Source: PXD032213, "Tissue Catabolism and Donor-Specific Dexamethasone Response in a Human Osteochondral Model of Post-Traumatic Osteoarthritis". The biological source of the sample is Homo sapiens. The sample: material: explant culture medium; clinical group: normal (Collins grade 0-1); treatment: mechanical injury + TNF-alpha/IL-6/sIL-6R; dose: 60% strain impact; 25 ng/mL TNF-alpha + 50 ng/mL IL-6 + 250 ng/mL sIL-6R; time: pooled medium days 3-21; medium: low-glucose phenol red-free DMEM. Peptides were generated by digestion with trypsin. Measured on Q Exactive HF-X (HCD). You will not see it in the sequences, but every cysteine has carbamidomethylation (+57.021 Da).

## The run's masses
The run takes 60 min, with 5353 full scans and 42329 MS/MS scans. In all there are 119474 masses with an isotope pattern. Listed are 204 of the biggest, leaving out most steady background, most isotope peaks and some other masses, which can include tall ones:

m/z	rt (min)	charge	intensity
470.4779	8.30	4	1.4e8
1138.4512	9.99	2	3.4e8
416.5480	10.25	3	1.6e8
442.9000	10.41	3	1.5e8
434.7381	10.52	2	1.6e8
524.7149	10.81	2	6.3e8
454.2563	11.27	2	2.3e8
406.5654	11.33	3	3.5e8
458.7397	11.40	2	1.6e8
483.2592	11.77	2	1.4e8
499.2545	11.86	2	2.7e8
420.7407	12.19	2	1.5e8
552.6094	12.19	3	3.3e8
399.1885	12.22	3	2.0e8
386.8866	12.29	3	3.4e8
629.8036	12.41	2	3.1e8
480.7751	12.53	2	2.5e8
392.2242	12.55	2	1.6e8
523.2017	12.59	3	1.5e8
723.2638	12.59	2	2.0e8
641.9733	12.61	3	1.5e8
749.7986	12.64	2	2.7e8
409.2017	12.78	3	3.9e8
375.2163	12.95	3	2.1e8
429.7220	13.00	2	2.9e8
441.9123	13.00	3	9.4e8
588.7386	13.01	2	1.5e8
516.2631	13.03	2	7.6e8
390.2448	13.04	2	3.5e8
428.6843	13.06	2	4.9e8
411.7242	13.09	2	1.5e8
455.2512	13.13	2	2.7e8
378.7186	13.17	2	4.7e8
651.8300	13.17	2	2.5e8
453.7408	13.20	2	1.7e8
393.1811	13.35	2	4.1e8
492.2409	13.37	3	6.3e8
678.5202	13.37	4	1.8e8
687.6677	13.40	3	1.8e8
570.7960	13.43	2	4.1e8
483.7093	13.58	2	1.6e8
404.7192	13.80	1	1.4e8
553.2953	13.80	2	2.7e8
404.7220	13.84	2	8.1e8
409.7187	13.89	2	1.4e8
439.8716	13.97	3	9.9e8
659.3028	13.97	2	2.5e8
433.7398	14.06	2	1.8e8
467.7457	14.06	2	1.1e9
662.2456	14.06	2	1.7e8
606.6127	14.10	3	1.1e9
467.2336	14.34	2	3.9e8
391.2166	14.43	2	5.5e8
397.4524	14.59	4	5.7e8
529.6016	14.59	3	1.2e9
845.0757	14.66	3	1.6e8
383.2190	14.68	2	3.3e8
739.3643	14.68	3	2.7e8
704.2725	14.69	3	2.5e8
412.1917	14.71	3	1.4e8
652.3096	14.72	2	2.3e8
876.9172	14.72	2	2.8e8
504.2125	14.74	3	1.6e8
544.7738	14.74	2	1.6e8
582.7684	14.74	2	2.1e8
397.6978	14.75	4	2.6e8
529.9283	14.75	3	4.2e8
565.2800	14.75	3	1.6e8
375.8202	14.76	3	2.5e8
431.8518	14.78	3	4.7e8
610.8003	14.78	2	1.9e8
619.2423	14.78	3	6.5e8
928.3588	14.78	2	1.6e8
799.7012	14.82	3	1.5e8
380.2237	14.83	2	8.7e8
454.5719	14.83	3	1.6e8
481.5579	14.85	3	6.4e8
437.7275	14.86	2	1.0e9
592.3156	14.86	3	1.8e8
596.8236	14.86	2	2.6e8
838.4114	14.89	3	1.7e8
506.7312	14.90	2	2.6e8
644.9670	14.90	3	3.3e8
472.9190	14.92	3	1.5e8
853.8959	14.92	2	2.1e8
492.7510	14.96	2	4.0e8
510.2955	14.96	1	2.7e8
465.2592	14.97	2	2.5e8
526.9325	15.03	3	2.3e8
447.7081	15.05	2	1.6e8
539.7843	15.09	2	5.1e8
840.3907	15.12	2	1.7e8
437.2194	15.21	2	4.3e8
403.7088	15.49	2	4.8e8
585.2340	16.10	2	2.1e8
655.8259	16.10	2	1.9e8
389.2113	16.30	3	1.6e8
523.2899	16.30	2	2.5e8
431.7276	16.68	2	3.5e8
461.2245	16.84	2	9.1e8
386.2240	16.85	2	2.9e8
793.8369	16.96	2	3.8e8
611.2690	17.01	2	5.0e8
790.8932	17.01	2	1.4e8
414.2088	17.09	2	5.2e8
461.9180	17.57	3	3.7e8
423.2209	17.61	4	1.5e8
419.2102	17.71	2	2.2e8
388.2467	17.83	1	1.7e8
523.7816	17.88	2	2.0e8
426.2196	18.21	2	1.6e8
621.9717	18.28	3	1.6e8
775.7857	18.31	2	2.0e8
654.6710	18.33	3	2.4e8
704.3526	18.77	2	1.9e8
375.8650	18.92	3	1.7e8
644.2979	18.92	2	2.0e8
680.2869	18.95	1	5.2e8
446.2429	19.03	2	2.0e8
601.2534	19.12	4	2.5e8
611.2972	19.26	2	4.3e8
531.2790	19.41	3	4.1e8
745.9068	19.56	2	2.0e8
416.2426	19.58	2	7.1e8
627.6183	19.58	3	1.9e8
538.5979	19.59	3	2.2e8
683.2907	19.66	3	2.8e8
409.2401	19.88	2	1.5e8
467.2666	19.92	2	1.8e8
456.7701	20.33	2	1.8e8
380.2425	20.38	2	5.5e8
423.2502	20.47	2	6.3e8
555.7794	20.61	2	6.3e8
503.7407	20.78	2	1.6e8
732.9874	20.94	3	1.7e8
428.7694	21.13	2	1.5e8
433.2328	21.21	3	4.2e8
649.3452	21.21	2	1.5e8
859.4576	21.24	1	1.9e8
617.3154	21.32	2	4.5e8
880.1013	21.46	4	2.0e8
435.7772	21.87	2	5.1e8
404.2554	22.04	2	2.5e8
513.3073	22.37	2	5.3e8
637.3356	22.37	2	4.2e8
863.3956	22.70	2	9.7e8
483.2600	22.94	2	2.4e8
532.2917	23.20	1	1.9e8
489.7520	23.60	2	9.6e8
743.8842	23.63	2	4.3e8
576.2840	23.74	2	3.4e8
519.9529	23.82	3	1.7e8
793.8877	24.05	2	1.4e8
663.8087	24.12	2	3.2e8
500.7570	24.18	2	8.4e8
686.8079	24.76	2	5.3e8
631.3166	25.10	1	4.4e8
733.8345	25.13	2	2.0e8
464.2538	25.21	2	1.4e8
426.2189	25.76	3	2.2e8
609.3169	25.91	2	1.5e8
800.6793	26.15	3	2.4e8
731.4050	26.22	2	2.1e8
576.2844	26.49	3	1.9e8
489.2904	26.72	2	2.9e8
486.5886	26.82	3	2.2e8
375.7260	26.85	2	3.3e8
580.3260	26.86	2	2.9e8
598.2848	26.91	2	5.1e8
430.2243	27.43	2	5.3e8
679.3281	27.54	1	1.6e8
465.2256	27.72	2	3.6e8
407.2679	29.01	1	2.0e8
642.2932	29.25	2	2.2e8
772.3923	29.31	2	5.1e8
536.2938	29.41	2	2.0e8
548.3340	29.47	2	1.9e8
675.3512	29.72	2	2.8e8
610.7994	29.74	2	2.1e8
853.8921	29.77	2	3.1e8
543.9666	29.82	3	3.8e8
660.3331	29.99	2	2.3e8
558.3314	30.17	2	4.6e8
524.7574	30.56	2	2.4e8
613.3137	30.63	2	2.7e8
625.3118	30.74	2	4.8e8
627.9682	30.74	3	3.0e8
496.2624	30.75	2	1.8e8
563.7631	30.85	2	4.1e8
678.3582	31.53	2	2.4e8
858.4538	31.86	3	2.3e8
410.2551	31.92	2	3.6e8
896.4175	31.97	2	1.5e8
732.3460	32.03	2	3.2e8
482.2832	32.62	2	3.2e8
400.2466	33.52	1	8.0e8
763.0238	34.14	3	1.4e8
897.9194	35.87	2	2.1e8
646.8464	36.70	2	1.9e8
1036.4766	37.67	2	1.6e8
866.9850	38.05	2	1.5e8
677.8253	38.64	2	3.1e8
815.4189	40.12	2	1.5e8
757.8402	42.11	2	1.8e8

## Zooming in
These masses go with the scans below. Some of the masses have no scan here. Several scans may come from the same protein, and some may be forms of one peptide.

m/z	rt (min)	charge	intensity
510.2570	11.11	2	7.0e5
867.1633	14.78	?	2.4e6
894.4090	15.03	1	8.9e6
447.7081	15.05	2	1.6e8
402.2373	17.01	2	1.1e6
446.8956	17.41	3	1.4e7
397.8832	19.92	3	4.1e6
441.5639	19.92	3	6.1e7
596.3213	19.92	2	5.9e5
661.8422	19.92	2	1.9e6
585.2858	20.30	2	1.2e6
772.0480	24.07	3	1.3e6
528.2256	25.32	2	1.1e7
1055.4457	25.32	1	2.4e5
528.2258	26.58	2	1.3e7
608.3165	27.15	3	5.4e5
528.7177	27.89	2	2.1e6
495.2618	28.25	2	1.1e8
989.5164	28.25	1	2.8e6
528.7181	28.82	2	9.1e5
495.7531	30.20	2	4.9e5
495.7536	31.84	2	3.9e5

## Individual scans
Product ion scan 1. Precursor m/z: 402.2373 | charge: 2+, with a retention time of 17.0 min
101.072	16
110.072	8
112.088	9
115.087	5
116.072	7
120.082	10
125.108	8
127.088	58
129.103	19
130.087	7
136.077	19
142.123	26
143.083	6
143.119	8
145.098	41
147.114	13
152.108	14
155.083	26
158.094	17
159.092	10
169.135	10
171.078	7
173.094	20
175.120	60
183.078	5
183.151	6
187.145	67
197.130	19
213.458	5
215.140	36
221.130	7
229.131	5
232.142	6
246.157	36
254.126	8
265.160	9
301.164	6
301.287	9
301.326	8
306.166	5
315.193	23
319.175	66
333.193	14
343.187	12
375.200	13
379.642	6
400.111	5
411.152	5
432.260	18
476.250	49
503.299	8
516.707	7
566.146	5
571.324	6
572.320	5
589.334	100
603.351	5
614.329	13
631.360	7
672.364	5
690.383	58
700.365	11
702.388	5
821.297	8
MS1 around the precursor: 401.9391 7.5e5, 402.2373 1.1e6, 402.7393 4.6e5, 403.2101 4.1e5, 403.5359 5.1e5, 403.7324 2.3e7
Marked peaks:
175.12 y1+ +R
246.16 y2+ +A
375.20 y3+ +E
476.25 y4+ +T
589.33 y5+ +L
690.38 y6+ +T
215.14 b2+ +LT
158.09 y1-NH3+
229.13 y2-NH3+
571.32 y5-H2O+
197.13 b2-H2O+
187.15 a2+
112.09 imm(R-NH3)
Shortlist:
  LTLTEAR (confidence 95%)
Source protein: Hyaluronan and proteoglycan link protein 3 (HAPLN3, Q96S86) (or a close relative)

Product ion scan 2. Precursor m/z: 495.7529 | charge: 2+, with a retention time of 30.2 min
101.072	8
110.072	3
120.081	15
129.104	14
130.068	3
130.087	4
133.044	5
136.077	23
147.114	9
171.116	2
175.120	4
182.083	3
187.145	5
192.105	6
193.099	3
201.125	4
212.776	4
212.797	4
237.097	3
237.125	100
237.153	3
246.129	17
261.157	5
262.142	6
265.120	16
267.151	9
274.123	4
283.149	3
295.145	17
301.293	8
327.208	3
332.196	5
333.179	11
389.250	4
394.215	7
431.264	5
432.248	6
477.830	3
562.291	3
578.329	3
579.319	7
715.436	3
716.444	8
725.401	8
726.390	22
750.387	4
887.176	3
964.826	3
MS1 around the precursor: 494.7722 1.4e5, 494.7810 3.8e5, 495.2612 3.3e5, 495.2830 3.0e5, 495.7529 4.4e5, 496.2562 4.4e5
Marked peaks:
147.11 y1+ +K
262.14 y2+ +N[Deamidated]
333.18 y3+ +A
432.25 y4+ +V
579.32 y5+ +F
726.39 y6+ +F
265.12 b2+ +TY
129.10 y1-H2O+
130.09 y1-NH3+
562.29 y5-NH3+
237.13 a2+
171.12 VA internal
267.15 FF-CO internal
295.15 FF internal
394.22 FFV internal
120.08 imm(F)
136.08 imm(Y)
Shortlist:
  TYFFVAN[Deamidated]K (confidence 95%)
Source protein: Interstitial collagenase (MMP1, P03956)

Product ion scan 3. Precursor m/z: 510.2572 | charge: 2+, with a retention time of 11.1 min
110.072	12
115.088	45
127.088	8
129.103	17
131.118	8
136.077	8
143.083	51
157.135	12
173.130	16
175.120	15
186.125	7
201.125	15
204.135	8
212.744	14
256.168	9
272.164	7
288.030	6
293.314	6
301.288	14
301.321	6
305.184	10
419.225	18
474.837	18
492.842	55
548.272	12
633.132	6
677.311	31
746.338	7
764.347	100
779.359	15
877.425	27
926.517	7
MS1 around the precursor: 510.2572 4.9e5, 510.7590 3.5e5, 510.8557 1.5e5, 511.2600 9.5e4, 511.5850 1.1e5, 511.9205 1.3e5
Marked peaks:
204.14 y2+ +GK
305.18 y3+ +T
419.23 y4+ +N
548.27 y5+ +E
677.31 y6+ +E
764.35 y7+ +S
877.43 y8+ +L
143.08 b2+ +AA
256.17 b3+ +L
129.10 y1-H2O+
186.13 y2-H2O+
746.34 y7-H2O+
115.09 a2+
173.13 LS-CO internal
201.13 LS internal
272.16 ALS internal
Shortlist:
  AALSEENTGK (confidence 99%)
Source protein: Interstitial collagenase (MMP1, P03956)

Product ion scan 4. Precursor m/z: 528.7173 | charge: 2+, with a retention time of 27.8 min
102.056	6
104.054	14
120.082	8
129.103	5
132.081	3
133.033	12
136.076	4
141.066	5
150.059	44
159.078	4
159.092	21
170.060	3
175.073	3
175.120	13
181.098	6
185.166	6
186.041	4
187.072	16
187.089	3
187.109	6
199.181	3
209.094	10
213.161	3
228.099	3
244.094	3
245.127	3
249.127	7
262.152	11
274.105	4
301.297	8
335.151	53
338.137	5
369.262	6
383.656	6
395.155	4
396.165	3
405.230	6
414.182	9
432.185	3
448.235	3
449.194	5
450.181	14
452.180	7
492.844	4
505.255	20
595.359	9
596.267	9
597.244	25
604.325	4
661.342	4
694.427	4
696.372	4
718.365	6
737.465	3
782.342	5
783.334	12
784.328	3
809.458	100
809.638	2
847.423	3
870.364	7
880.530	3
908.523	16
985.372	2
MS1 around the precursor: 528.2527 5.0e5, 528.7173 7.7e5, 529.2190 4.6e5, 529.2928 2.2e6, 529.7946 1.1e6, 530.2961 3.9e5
Marked peaks:
175.12 y1+ +R
335.15 y2+ +C
450.18 y3+ +N[Deamidated]
597.24 y4+ +F
783.33 y5+ +W
870.36 y6+ +S
187.07 b2+ +AN[Deamidated]
274.11 b3+ +S
383.66 y5-NH3++
159.08 a2+
120.08 imm(F)
159.09 imm(W)
Shortlist:
  AN[Deamidated]SWFN[Deamidated]CR (confidence 99%)
Source protein: Interstitial collagenase (MMP1, P03956)

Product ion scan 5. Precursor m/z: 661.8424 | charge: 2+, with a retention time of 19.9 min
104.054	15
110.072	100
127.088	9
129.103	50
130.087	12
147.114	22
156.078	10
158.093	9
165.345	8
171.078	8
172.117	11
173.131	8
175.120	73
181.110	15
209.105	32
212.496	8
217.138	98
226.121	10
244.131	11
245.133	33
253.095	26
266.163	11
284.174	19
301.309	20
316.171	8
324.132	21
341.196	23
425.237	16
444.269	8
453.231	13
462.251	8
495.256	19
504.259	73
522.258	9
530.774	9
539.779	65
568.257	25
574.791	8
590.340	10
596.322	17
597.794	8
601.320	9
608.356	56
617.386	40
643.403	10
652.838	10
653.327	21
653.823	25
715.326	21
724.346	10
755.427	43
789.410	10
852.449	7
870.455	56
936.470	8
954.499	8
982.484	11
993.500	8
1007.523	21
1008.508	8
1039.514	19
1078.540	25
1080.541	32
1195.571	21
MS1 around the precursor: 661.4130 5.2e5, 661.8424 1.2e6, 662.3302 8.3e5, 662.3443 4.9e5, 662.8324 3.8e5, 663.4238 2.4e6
Marked peaks:
147.11 y1+ +K
284.17 y2+ +H
341.20 y3+ +G
608.36 y6+ +PGI
755.43 y7+ +F
870.46 y8+ +D
1007.52 y9+ +H
504.26 y9++
1078.54 y10+ +A
539.78 y10++
596.32 y11++ +I
245.13 b2+ +MI
316.17 b3+ +A
453.23 b4+ +H
568.26 b5+ +D
715.33 b6+ +F
982.48 b9+ +PGI
1039.51 b10+ +G
129.10 y1-H2O+
130.09 y1-NH3+
266.16 y2-H2O+
852.45 y8-H2O+
495.26 y9-H2O++
530.77 y10-H2O++
217.14 a2+
425.24 a4+
954.50 a9+
652.84 precursor-H2O++
653.33 precursor-NH3++
181.11 AH-CO internal
209.11 AH internal
253.10 HD internal
324.13 AHD internal
462.25 PGIGH internal
104.05 imm(M)
110.07 imm(H)
653.82 precursor-NH3++ M+1
Shortlist:
  MIAHDFPGIGHK (confidence 99%)
Source protein: Interstitial collagenase (MMP1, P03956)

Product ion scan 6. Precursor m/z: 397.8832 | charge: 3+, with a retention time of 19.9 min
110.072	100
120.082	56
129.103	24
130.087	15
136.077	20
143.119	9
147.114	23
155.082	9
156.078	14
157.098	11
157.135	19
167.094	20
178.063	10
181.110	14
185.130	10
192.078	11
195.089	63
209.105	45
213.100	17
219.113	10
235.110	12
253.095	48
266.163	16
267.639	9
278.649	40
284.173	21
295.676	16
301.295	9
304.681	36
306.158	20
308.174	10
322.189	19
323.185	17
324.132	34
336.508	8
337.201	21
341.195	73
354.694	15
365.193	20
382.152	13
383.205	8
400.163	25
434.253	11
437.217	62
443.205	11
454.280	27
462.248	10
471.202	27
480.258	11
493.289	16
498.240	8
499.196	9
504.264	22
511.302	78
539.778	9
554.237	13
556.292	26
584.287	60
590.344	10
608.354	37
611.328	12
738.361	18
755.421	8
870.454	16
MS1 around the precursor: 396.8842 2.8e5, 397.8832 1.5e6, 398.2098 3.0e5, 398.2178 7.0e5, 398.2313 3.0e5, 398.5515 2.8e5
Relative to scan 5, the neutral mass is about 131.04 Da lighter. The two peak together, so the shorter may have broken off the longer in the ion source. The peaks in common include scan 5's y1+, y2+, y3+, y6+, y7+, y8+, y9++ and y10++. Moved by the same mass: scan 5's b3+ to 185.13 (b2+ here), b4+ to 322.19 (b3+ here), b5+ to 437.22 (b4+ here), b6+ to 584.29 (b5+ here).
Marked peaks:
147.11 y1+ +K
284.17 y2+ +H
341.20 y3+ +G
454.28 y4+ +I
511.30 y5+ +G
608.35 y6+ +P
304.68 y6++
755.42 y7+ +F
870.45 y8+ +D
504.26 y9++ +H
336.51 y9+++
539.78 y10++ +A
185.13 b2+ +IA
322.19 b3+ +H
437.22 b4+ +D
219.11 b4++
584.29 b5+ +F
738.36 b7+ +PG
129.10 y1-H2O+
130.09 y1-NH3+
266.16 y2-H2O+
323.19 y3-H2O+
157.14 a2+
556.29 a5+
155.08 PG internal
167.09 GH-CO internal
181.11 AH-CO internal
195.09 GH internal
209.11 AH internal
253.10 HD internal
308.17 IGH internal
324.13 AHD internal
365.19 GIGH internal
400.16 HDF internal
462.25 PGIGH internal
471.20 AHDF internal
110.07 imm(H)
120.08 imm(F)
Shortlist:
  IAHDFPGIGHK (confidence 99%)
Source protein: Interstitial collagenase (MMP1, P03956)

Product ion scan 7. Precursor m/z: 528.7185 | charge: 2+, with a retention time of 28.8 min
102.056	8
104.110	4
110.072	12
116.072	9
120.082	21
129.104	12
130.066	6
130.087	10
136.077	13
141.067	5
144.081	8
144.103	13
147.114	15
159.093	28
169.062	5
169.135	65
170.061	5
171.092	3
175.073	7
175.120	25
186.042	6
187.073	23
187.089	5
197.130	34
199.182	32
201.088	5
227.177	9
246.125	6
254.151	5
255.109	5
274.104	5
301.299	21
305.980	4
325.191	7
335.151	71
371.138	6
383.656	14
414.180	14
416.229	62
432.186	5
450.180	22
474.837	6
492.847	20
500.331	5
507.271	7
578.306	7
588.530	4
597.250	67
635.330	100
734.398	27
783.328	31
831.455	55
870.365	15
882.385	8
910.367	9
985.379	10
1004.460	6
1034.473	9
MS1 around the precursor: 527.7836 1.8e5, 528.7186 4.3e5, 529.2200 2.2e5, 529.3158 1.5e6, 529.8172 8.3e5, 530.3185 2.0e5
Same precursor as scan 4. The peaks in common include scan 4's b2+, b3+, y1+, y2+, y3+, y4+, y5+ and y6+.
Marked peaks:
175.12 y1+ +R
335.15 y2+ +C
450.18 y3+ +N[Deamidated]
597.25 y4+ +F
783.33 y5+ +W
870.37 y6+ +S
985.38 y7+ +N[Deamidated]
187.07 b2+ +AN[Deamidated]
274.10 b3+ +S
383.66 y5-NH3++
169.06 b2-H2O+
120.08 imm(F)
159.09 imm(W)
Shortlist:
  AN[Deamidated]SWFN[Deamidated]CR (confidence 99%)
Source protein: Interstitial collagenase (MMP1, P03956)

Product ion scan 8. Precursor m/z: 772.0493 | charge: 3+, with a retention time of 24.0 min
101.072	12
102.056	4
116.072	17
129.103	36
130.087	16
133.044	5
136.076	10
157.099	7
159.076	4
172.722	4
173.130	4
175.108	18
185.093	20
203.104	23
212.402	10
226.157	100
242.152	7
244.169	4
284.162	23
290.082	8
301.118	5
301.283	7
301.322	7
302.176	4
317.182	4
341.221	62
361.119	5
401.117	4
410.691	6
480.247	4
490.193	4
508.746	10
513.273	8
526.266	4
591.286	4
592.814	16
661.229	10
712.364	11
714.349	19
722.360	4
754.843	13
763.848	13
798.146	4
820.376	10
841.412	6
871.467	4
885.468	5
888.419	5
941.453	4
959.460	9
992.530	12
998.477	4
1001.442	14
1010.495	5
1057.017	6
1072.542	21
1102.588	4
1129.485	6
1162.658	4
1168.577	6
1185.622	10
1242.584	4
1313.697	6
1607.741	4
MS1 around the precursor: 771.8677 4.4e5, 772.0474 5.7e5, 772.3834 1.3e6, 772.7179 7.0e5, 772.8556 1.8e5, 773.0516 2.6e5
Marked peaks:
116.07 y1+ +P
244.17 y2+ +K
341.22 y3+ +P
513.27 y5+ +GD
712.36 y7+ +AQ
841.41 y8+ +E
1001.44 y9+ +C
1129.49 y10+ +Q
1242.58 y11+ +L
203.10 b2+ +TT
302.18 b3+ +V
888.42 b8+
959.46 b9+ +A
1072.54 b10+ +L
1185.62 b11+ +L
1313.70 b12+ +Q
226.16 y2-H2O+
998.48 y18-NH3++
185.09 b2-H2O+
284.16 b3-H2O+
941.45 b9-H2O+
1168.58 b11-NH3+
175.11 a2+
242.15 LQ internal
290.08 CE internal
301.12 QGD internal
361.12 CEA internal
101.07 imm(Q)
102.06 imm(E)
133.04 imm(C(cam))
136.08 imm(Y)
Shortlist:
  TTVYQGHTALLQCEAQGDPKP (confidence 99%)
Source protein: Inactive tyrosine-protein kinase 7 (PTK7, Q13308)

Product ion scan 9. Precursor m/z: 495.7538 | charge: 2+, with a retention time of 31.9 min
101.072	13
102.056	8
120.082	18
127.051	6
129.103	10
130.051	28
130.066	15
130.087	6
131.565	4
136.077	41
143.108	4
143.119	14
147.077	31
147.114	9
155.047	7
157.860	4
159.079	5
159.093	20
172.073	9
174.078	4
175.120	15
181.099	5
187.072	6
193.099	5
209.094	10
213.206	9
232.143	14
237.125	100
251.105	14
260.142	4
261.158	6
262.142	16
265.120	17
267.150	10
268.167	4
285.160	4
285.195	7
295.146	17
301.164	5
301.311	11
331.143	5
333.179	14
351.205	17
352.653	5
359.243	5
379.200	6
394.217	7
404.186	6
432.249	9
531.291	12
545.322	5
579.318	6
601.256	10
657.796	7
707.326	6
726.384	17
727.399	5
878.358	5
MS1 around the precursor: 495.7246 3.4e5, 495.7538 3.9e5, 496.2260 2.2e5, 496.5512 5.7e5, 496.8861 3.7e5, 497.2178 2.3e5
The same precursor as scan 2, but 2 min later. Recurring here: scan 2's b2+, y1+, y2+, y3+, y4+, y5+ and y6+.
Marked peaks:
147.11 y1+ +K
262.14 y2+ +N[Deamidated]
333.18 y3+ +A
432.25 y4+ +V
579.32 y5+ +F
726.38 y6+ +F
265.12 b2+ +TY
129.10 y1-H2O+
130.09 y1-NH3+
237.13 a2+
394.22 FFV internal
120.08 imm(F)
136.08 imm(Y)
Shortlist:
  TYFFVAN[Deamidated]K (confidence 98%)
Source protein: Interstitial collagenase (MMP1, P03956)

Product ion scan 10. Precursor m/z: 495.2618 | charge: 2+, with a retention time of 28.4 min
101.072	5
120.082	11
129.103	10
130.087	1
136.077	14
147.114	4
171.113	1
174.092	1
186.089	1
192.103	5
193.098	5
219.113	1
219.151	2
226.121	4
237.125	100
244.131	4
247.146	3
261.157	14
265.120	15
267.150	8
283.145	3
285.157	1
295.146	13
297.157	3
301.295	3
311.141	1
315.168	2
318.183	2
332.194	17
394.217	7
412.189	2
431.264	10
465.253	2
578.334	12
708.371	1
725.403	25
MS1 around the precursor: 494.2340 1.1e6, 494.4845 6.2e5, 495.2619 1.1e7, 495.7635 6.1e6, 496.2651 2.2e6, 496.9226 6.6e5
Against scan 2, the neutral mass is about 0.98 Da lighter. Shared peaks include scan 2's b2+ and y1+. Moved by the same mass: that scan's y2+ to 261.16, y3+ to 332.19, y4+ to 431.26, y5+ to 578.33, y6+ to 725.40.
Marked peaks:
147.11 y1+ +K
261.16 y2+ +N
332.19 y3+ +A
431.26 y4+ +V
578.33 y5+ +F
725.40 y6+ +F
265.12 b2+ +TY
412.19 b3+ +F
129.10 y1-H2O+
130.09 y1-NH3+
244.13 y2-NH3+
315.17 y3-NH3+
708.37 y6-NH3+
237.13 a2+
171.11 VA internal
186.09 AN internal
219.15 FV-CO internal
247.15 FV internal
267.15 FF-CO internal
283.15 YF-CO internal
285.16 VAN internal
295.15 FF internal
311.14 YF internal
318.18 FVA internal
394.22 FFV internal
465.25 FFVA internal
120.08 imm(F)
136.08 imm(Y)
Shortlist:
  TYFFVANK (confidence 99%)
Source protein: Interstitial collagenase (MMP1, P03956)

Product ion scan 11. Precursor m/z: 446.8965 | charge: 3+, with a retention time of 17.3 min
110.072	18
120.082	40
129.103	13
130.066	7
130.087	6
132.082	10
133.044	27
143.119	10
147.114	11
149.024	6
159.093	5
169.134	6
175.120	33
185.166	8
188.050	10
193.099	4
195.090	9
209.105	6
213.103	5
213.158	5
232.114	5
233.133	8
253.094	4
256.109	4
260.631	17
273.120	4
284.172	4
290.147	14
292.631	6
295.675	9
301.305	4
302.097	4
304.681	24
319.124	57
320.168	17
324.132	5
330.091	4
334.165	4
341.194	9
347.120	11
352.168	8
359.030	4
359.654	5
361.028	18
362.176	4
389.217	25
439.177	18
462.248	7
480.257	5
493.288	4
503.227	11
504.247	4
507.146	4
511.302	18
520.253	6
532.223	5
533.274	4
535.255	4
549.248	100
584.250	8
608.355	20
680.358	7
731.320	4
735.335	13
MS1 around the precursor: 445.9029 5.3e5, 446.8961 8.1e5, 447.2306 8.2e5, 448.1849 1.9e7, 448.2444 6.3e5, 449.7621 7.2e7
Relative to scan 5, the neutral mass is about 16.00 Da heavier. Shared peaks include that scan's y1+, y2+, y3+ and y6+. Shifted by that mass: that scan's b5+ to 584.25, b6+ to 731.32.
Marked peaks:
147.11 y1+ +K
284.17 y2+ +H
341.19 y3+ +G
511.30 y5+ +GI
608.36 y6+ +P
304.68 y6++
584.25 b5+
292.63 b5++
731.32 b6+ +F
129.10 y1-H2O+
130.09 y1-NH3+
520.25 b5-CH4SO+
233.13 a2+
324.13 AHD internal
462.25 PGIGH internal
110.07 imm(H)
120.08 imm(F)
Shortlist:
  M[Oxidation]IAHDFPGIGHK (confidence 99%)
Source protein: Interstitial collagenase (MMP1, P03956)

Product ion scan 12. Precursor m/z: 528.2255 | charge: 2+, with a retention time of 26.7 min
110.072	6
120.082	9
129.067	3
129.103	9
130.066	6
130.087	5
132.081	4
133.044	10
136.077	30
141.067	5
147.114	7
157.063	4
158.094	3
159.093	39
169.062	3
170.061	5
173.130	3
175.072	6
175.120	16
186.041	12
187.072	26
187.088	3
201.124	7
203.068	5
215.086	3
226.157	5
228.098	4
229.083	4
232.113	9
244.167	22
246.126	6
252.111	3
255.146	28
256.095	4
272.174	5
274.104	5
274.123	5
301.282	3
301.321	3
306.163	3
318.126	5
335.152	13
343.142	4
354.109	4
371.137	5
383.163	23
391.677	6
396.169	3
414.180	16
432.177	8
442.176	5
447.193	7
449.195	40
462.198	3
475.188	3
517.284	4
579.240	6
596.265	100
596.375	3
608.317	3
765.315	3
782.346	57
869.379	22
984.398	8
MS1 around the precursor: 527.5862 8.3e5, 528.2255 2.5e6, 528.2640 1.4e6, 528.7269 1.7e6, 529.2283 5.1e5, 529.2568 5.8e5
Against scan 4, the neutral mass is about 0.98 Da lighter. The peaks in common include that scan's b2+, b3+, y1+ and y2+. Moved by the same mass: scan 4's y3+ to 449.20, y4+ to 596.27, y5+ to 782.35, y6+ to 869.38.
Marked peaks:
175.12 y1+ +R
335.15 y2+ +C
449.20 y3+ +N
596.27 y4+ +F
782.35 y5+ +W
391.68 y5++
869.38 y6+ +S
984.40 y7+ +N[Deamidated]
187.07 b2+ +AN[Deamidated]
274.10 b3+ +S
158.09 y1-NH3+
318.13 y2-NH3+
579.24 y4-NH3+
765.32 y5-NH3+
383.16 y5-NH3++
169.06 b2-H2O+
256.10 b3-H2O+
442.18 b4-H2O+
175.07 N[Deamidated]S-CO internal
203.07 N[Deamidated]S internal
246.13 SW-CO internal
274.12 SW internal
120.08 imm(F)
133.04 imm(C(cam))
159.09 imm(W)
Shortlist:
  AN[Deamidated]SWFNCR (confidence 99%)
Source protein: Interstitial collagenase (MMP1, P03956)

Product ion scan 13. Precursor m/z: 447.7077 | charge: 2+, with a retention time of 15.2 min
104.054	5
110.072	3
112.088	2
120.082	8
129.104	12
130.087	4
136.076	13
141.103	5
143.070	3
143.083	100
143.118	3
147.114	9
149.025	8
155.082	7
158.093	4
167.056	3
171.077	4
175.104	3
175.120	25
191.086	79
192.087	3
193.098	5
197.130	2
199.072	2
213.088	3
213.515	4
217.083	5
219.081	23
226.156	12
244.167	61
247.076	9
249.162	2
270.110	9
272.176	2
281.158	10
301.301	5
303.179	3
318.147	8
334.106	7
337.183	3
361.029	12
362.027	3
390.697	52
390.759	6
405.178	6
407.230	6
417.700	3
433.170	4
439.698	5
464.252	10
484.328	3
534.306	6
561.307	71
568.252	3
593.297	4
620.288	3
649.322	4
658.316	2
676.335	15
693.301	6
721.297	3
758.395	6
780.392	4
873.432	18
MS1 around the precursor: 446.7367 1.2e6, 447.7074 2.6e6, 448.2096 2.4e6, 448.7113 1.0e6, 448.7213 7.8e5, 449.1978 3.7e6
Marked peaks:
147.11 y1+ +K
244.17 y2+ +P
407.23 y3+ +Y
464.25 y4+ +G
561.31 y5+ +P
281.16 y5++
676.34 y6+ +D
219.08 b2+ +SM
334.11 b3+ +D
129.10 y1-H2O+
130.09 y1-NH3+
226.16 y2-H2O+
191.09 a2+
155.08 PG internal
213.09 DP internal
247.08 MD internal
270.11 DPG internal
318.15 PGY internal
104.05 imm(M)
136.08 imm(Y)
192.09 a2+ M+1
Shortlist:
  SMDPGYPK (confidence 99%)
Source protein: Interstitial collagenase (MMP1, P03956)

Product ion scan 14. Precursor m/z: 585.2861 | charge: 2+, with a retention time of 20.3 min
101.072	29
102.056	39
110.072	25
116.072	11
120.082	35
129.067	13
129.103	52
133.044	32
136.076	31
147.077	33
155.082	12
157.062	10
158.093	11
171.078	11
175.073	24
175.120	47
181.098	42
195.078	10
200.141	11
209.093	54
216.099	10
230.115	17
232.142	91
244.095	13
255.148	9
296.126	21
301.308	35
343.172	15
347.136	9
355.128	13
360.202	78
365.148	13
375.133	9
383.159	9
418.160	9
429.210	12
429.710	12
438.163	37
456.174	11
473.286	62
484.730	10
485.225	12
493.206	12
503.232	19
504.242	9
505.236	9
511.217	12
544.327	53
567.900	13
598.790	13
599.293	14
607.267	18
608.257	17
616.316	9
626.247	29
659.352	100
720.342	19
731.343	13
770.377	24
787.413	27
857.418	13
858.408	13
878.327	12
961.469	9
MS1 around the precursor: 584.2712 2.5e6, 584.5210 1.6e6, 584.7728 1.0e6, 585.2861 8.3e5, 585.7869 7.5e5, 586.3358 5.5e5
Marked peaks:
175.12 y1+ +R
232.14 y2+ +G
360.20 y3+ +Q
473.29 y4+ +L
544.33 y5+ +A
659.35 y6+ +D
787.41 y7+ +Q
961.47 y9+ +SS
209.09 b2+ +[Gln->pyro-Glu]-QP
296.13 b3+ +S
383.16 b4+ +S
511.22 b5+ +Q
626.25 b6+ +D
158.09 y1-NH3+
343.17 y3-NH3+
770.38 y7-NH3+
857.42 y8-NH3+
429.21 y8-NH3++
365.15 b4-H2O+
493.21 b5-H2O+
181.10 a2+
147.08 SS-CO internal
157.06 SS-H2O internal
175.07 SS internal
216.10 SQ internal
244.10 QD internal
418.16 SSQD internal
101.07 imm(Q)
429.71 y8-NH3++ M+1
Shortlist:
  [Gln->pyro-Glu]-QPSSQDALQGR (confidence 99%)
Source protein: Inactive tyrosine-protein kinase 7 (PTK7, Q13308)
Probably mixed in: KCVDIDECTQVQHLCSQGR [z=4] - b4+ 503.23, y5+ 607.27, b5+ 616.32, b6+ 731.34

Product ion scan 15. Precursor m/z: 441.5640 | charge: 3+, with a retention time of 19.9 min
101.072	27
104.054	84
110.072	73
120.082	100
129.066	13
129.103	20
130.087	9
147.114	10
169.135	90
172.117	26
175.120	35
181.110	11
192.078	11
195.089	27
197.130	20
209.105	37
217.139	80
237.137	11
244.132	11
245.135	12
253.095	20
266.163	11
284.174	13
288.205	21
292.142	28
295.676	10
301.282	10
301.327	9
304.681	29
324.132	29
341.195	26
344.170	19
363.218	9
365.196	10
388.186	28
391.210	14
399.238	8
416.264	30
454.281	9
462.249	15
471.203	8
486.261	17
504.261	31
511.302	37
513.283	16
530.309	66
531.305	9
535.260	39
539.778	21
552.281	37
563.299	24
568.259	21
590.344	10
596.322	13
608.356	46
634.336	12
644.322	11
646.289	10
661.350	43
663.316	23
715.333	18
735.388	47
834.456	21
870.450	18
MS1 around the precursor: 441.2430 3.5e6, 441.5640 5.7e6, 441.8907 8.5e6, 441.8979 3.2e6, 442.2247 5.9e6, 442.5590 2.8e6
The same neutral mass as scan 5, at another charge and at about the same time. Recurring here: that scan's y1+, y2+, y3+, y6+, y8+, y9++, y10++ and y11++.
Marked peaks:
147.11 y1+ +K
284.17 y2+ +H
341.20 y3+ +G
454.28 y4+ +I
511.30 y5+ +G
608.36 y6+ +P
304.68 y6++
870.45 y8+ +DF
504.26 y9++ +H
539.78 y10++ +A
596.32 y11++ +I
245.14 b2+ +MI
568.26 b5+ +AHD
715.33 b6+ +F
129.10 y1-H2O+
130.09 y1-NH3+
266.16 y2-H2O+
217.14 a2+
324.13 AHD internal
365.20 GIGH internal
462.25 PGIGH internal
471.20 AHDF internal
104.05 imm(M)
110.07 imm(H)
120.08 imm(F)
Shortlist:
  MIAHDFPGIGHK (confidence 99%)
Source protein: Interstitial collagenase (MMP1, P03956)
Probably mixed in: KDSGFQMNQLR [z=3] - y1+ 175.12, b2+ 244.13, y2+ 288.21, b4+ 388.19, y3+ 416.26, y4+ 530.31, y5+ 661.35, b6+ 663.32

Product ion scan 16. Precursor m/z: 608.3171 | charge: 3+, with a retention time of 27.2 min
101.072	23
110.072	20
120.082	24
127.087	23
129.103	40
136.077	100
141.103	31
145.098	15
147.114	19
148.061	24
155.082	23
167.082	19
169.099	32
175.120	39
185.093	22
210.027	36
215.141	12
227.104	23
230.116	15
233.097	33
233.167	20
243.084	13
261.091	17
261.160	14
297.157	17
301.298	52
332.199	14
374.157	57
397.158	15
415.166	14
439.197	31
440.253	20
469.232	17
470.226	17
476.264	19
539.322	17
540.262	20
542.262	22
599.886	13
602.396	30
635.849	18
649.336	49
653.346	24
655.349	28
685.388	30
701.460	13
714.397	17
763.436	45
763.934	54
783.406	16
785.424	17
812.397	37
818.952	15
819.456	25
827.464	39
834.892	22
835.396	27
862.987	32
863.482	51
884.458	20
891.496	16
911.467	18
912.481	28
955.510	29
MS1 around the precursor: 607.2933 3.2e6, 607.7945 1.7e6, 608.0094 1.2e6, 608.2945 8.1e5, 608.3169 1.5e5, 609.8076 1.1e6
Marked peaks:
148.06 y1+ +E
374.16 y3+ +PE
439.20 b4+
649.34 b6+ +PL
812.40 b7+ +Y
911.47 b8+ +V
440.25 VDKP internal
110.07 imm(H)
136.08 imm(Y)
Shortlist:
  HTEAPLYVVDKPVPEE (confidence 80%)
Source protein: Inactive tyrosine-protein kinase 7 (PTK7, Q13308), if the peptide is right

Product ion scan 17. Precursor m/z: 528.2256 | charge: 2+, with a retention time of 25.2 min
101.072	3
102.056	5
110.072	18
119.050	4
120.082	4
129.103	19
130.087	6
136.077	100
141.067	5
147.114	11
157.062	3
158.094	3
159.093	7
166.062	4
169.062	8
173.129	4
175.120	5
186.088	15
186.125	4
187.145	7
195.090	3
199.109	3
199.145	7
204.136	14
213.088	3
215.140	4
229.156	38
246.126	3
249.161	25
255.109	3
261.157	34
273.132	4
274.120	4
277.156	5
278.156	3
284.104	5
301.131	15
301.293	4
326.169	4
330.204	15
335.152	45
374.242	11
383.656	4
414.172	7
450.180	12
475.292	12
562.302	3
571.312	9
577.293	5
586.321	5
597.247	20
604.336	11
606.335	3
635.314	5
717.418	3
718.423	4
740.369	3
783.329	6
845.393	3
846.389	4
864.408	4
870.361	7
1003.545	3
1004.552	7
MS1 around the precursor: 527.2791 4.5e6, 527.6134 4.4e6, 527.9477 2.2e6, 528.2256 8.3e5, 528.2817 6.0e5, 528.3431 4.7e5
Compared with scan 4, this peptide measures about 0.98 Da lighter. Shared peaks include that scan's y1+, y2+, y3+, y4+, y5+ and y6+. Shifted by that mass: that scan's b2+ to 186.09.
Marked peaks:
175.12 y1+ +R
335.15 y2+ +C
450.18 y3+ +N[Deamidated]
597.25 y4+ +F
783.33 y5+ +W
870.36 y6+ +S
186.09 b2+ +AN
383.66 y5-NH3++
169.06 b2-NH3+
255.11 b3-H2O+
158.09 a2+
120.08 imm(F)
159.09 imm(W)
Shortlist:
  ANSWFN[Deamidated]CR (confidence 99%)
Source protein: Interstitial collagenase (MMP1, P03956)

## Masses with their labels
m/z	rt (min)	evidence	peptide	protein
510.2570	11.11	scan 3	AALSEENTGK	MMP1
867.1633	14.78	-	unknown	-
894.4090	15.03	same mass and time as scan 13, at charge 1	SMDPGYPK	MMP1
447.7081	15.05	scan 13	SMDPGYPK	MMP1
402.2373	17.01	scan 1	LTLTEAR	HAPLN3 (or a close relative)
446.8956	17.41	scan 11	M[Oxidation]IAHDFPGIGHK	MMP1
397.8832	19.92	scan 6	IAHDFPGIGHK	MMP1
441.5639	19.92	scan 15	MIAHDFPGIGHK	MMP1
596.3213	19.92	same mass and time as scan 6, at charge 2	IAHDFPGIGHK	MMP1
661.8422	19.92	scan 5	MIAHDFPGIGHK	MMP1
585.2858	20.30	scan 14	[Gln->pyro-Glu]-QPSSQDALQGR	PTK7
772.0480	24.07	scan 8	TTVYQGHTALLQCEAQGDPKP	PTK7
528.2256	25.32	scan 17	ANSWFN[Deamidated]CR	MMP1
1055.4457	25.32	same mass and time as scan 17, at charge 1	ANSWFN[Deamidated]CR	MMP1
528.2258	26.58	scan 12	AN[Deamidated]SWFNCR	MMP1
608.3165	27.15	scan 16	HTEAPLYVVDKPVPEE (uncertain)	PTK7, if the peptide is right
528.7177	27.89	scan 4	AN[Deamidated]SWFN[Deamidated]CR	MMP1
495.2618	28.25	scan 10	TYFFVANK	MMP1
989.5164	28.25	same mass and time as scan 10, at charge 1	TYFFVANK	MMP1
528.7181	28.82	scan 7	AN[Deamidated]SWFN[Deamidated]CR	MMP1
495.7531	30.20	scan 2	TYFFVAN[Deamidated]K	MMP1
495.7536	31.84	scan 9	TYFFVAN[Deamidated]K	MMP1

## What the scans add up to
- Scans 2, 3, 4, 5, 6, 7, 9, 10, 11, 12, 13, 15 and 17: 6 peptides of Interstitial collagenase (MMP1, P03956). These scans cover residues 379-396, 406-425 and 460-467 of its 469 residues.
- Scans 8 and 14: 2 peptides of Inactive tyrosine-protein kinase 7 (PTK7, Q13308). These scans cover residues 37-47 and 601-621 of its 1070 residues. Scan 16 may belong here too.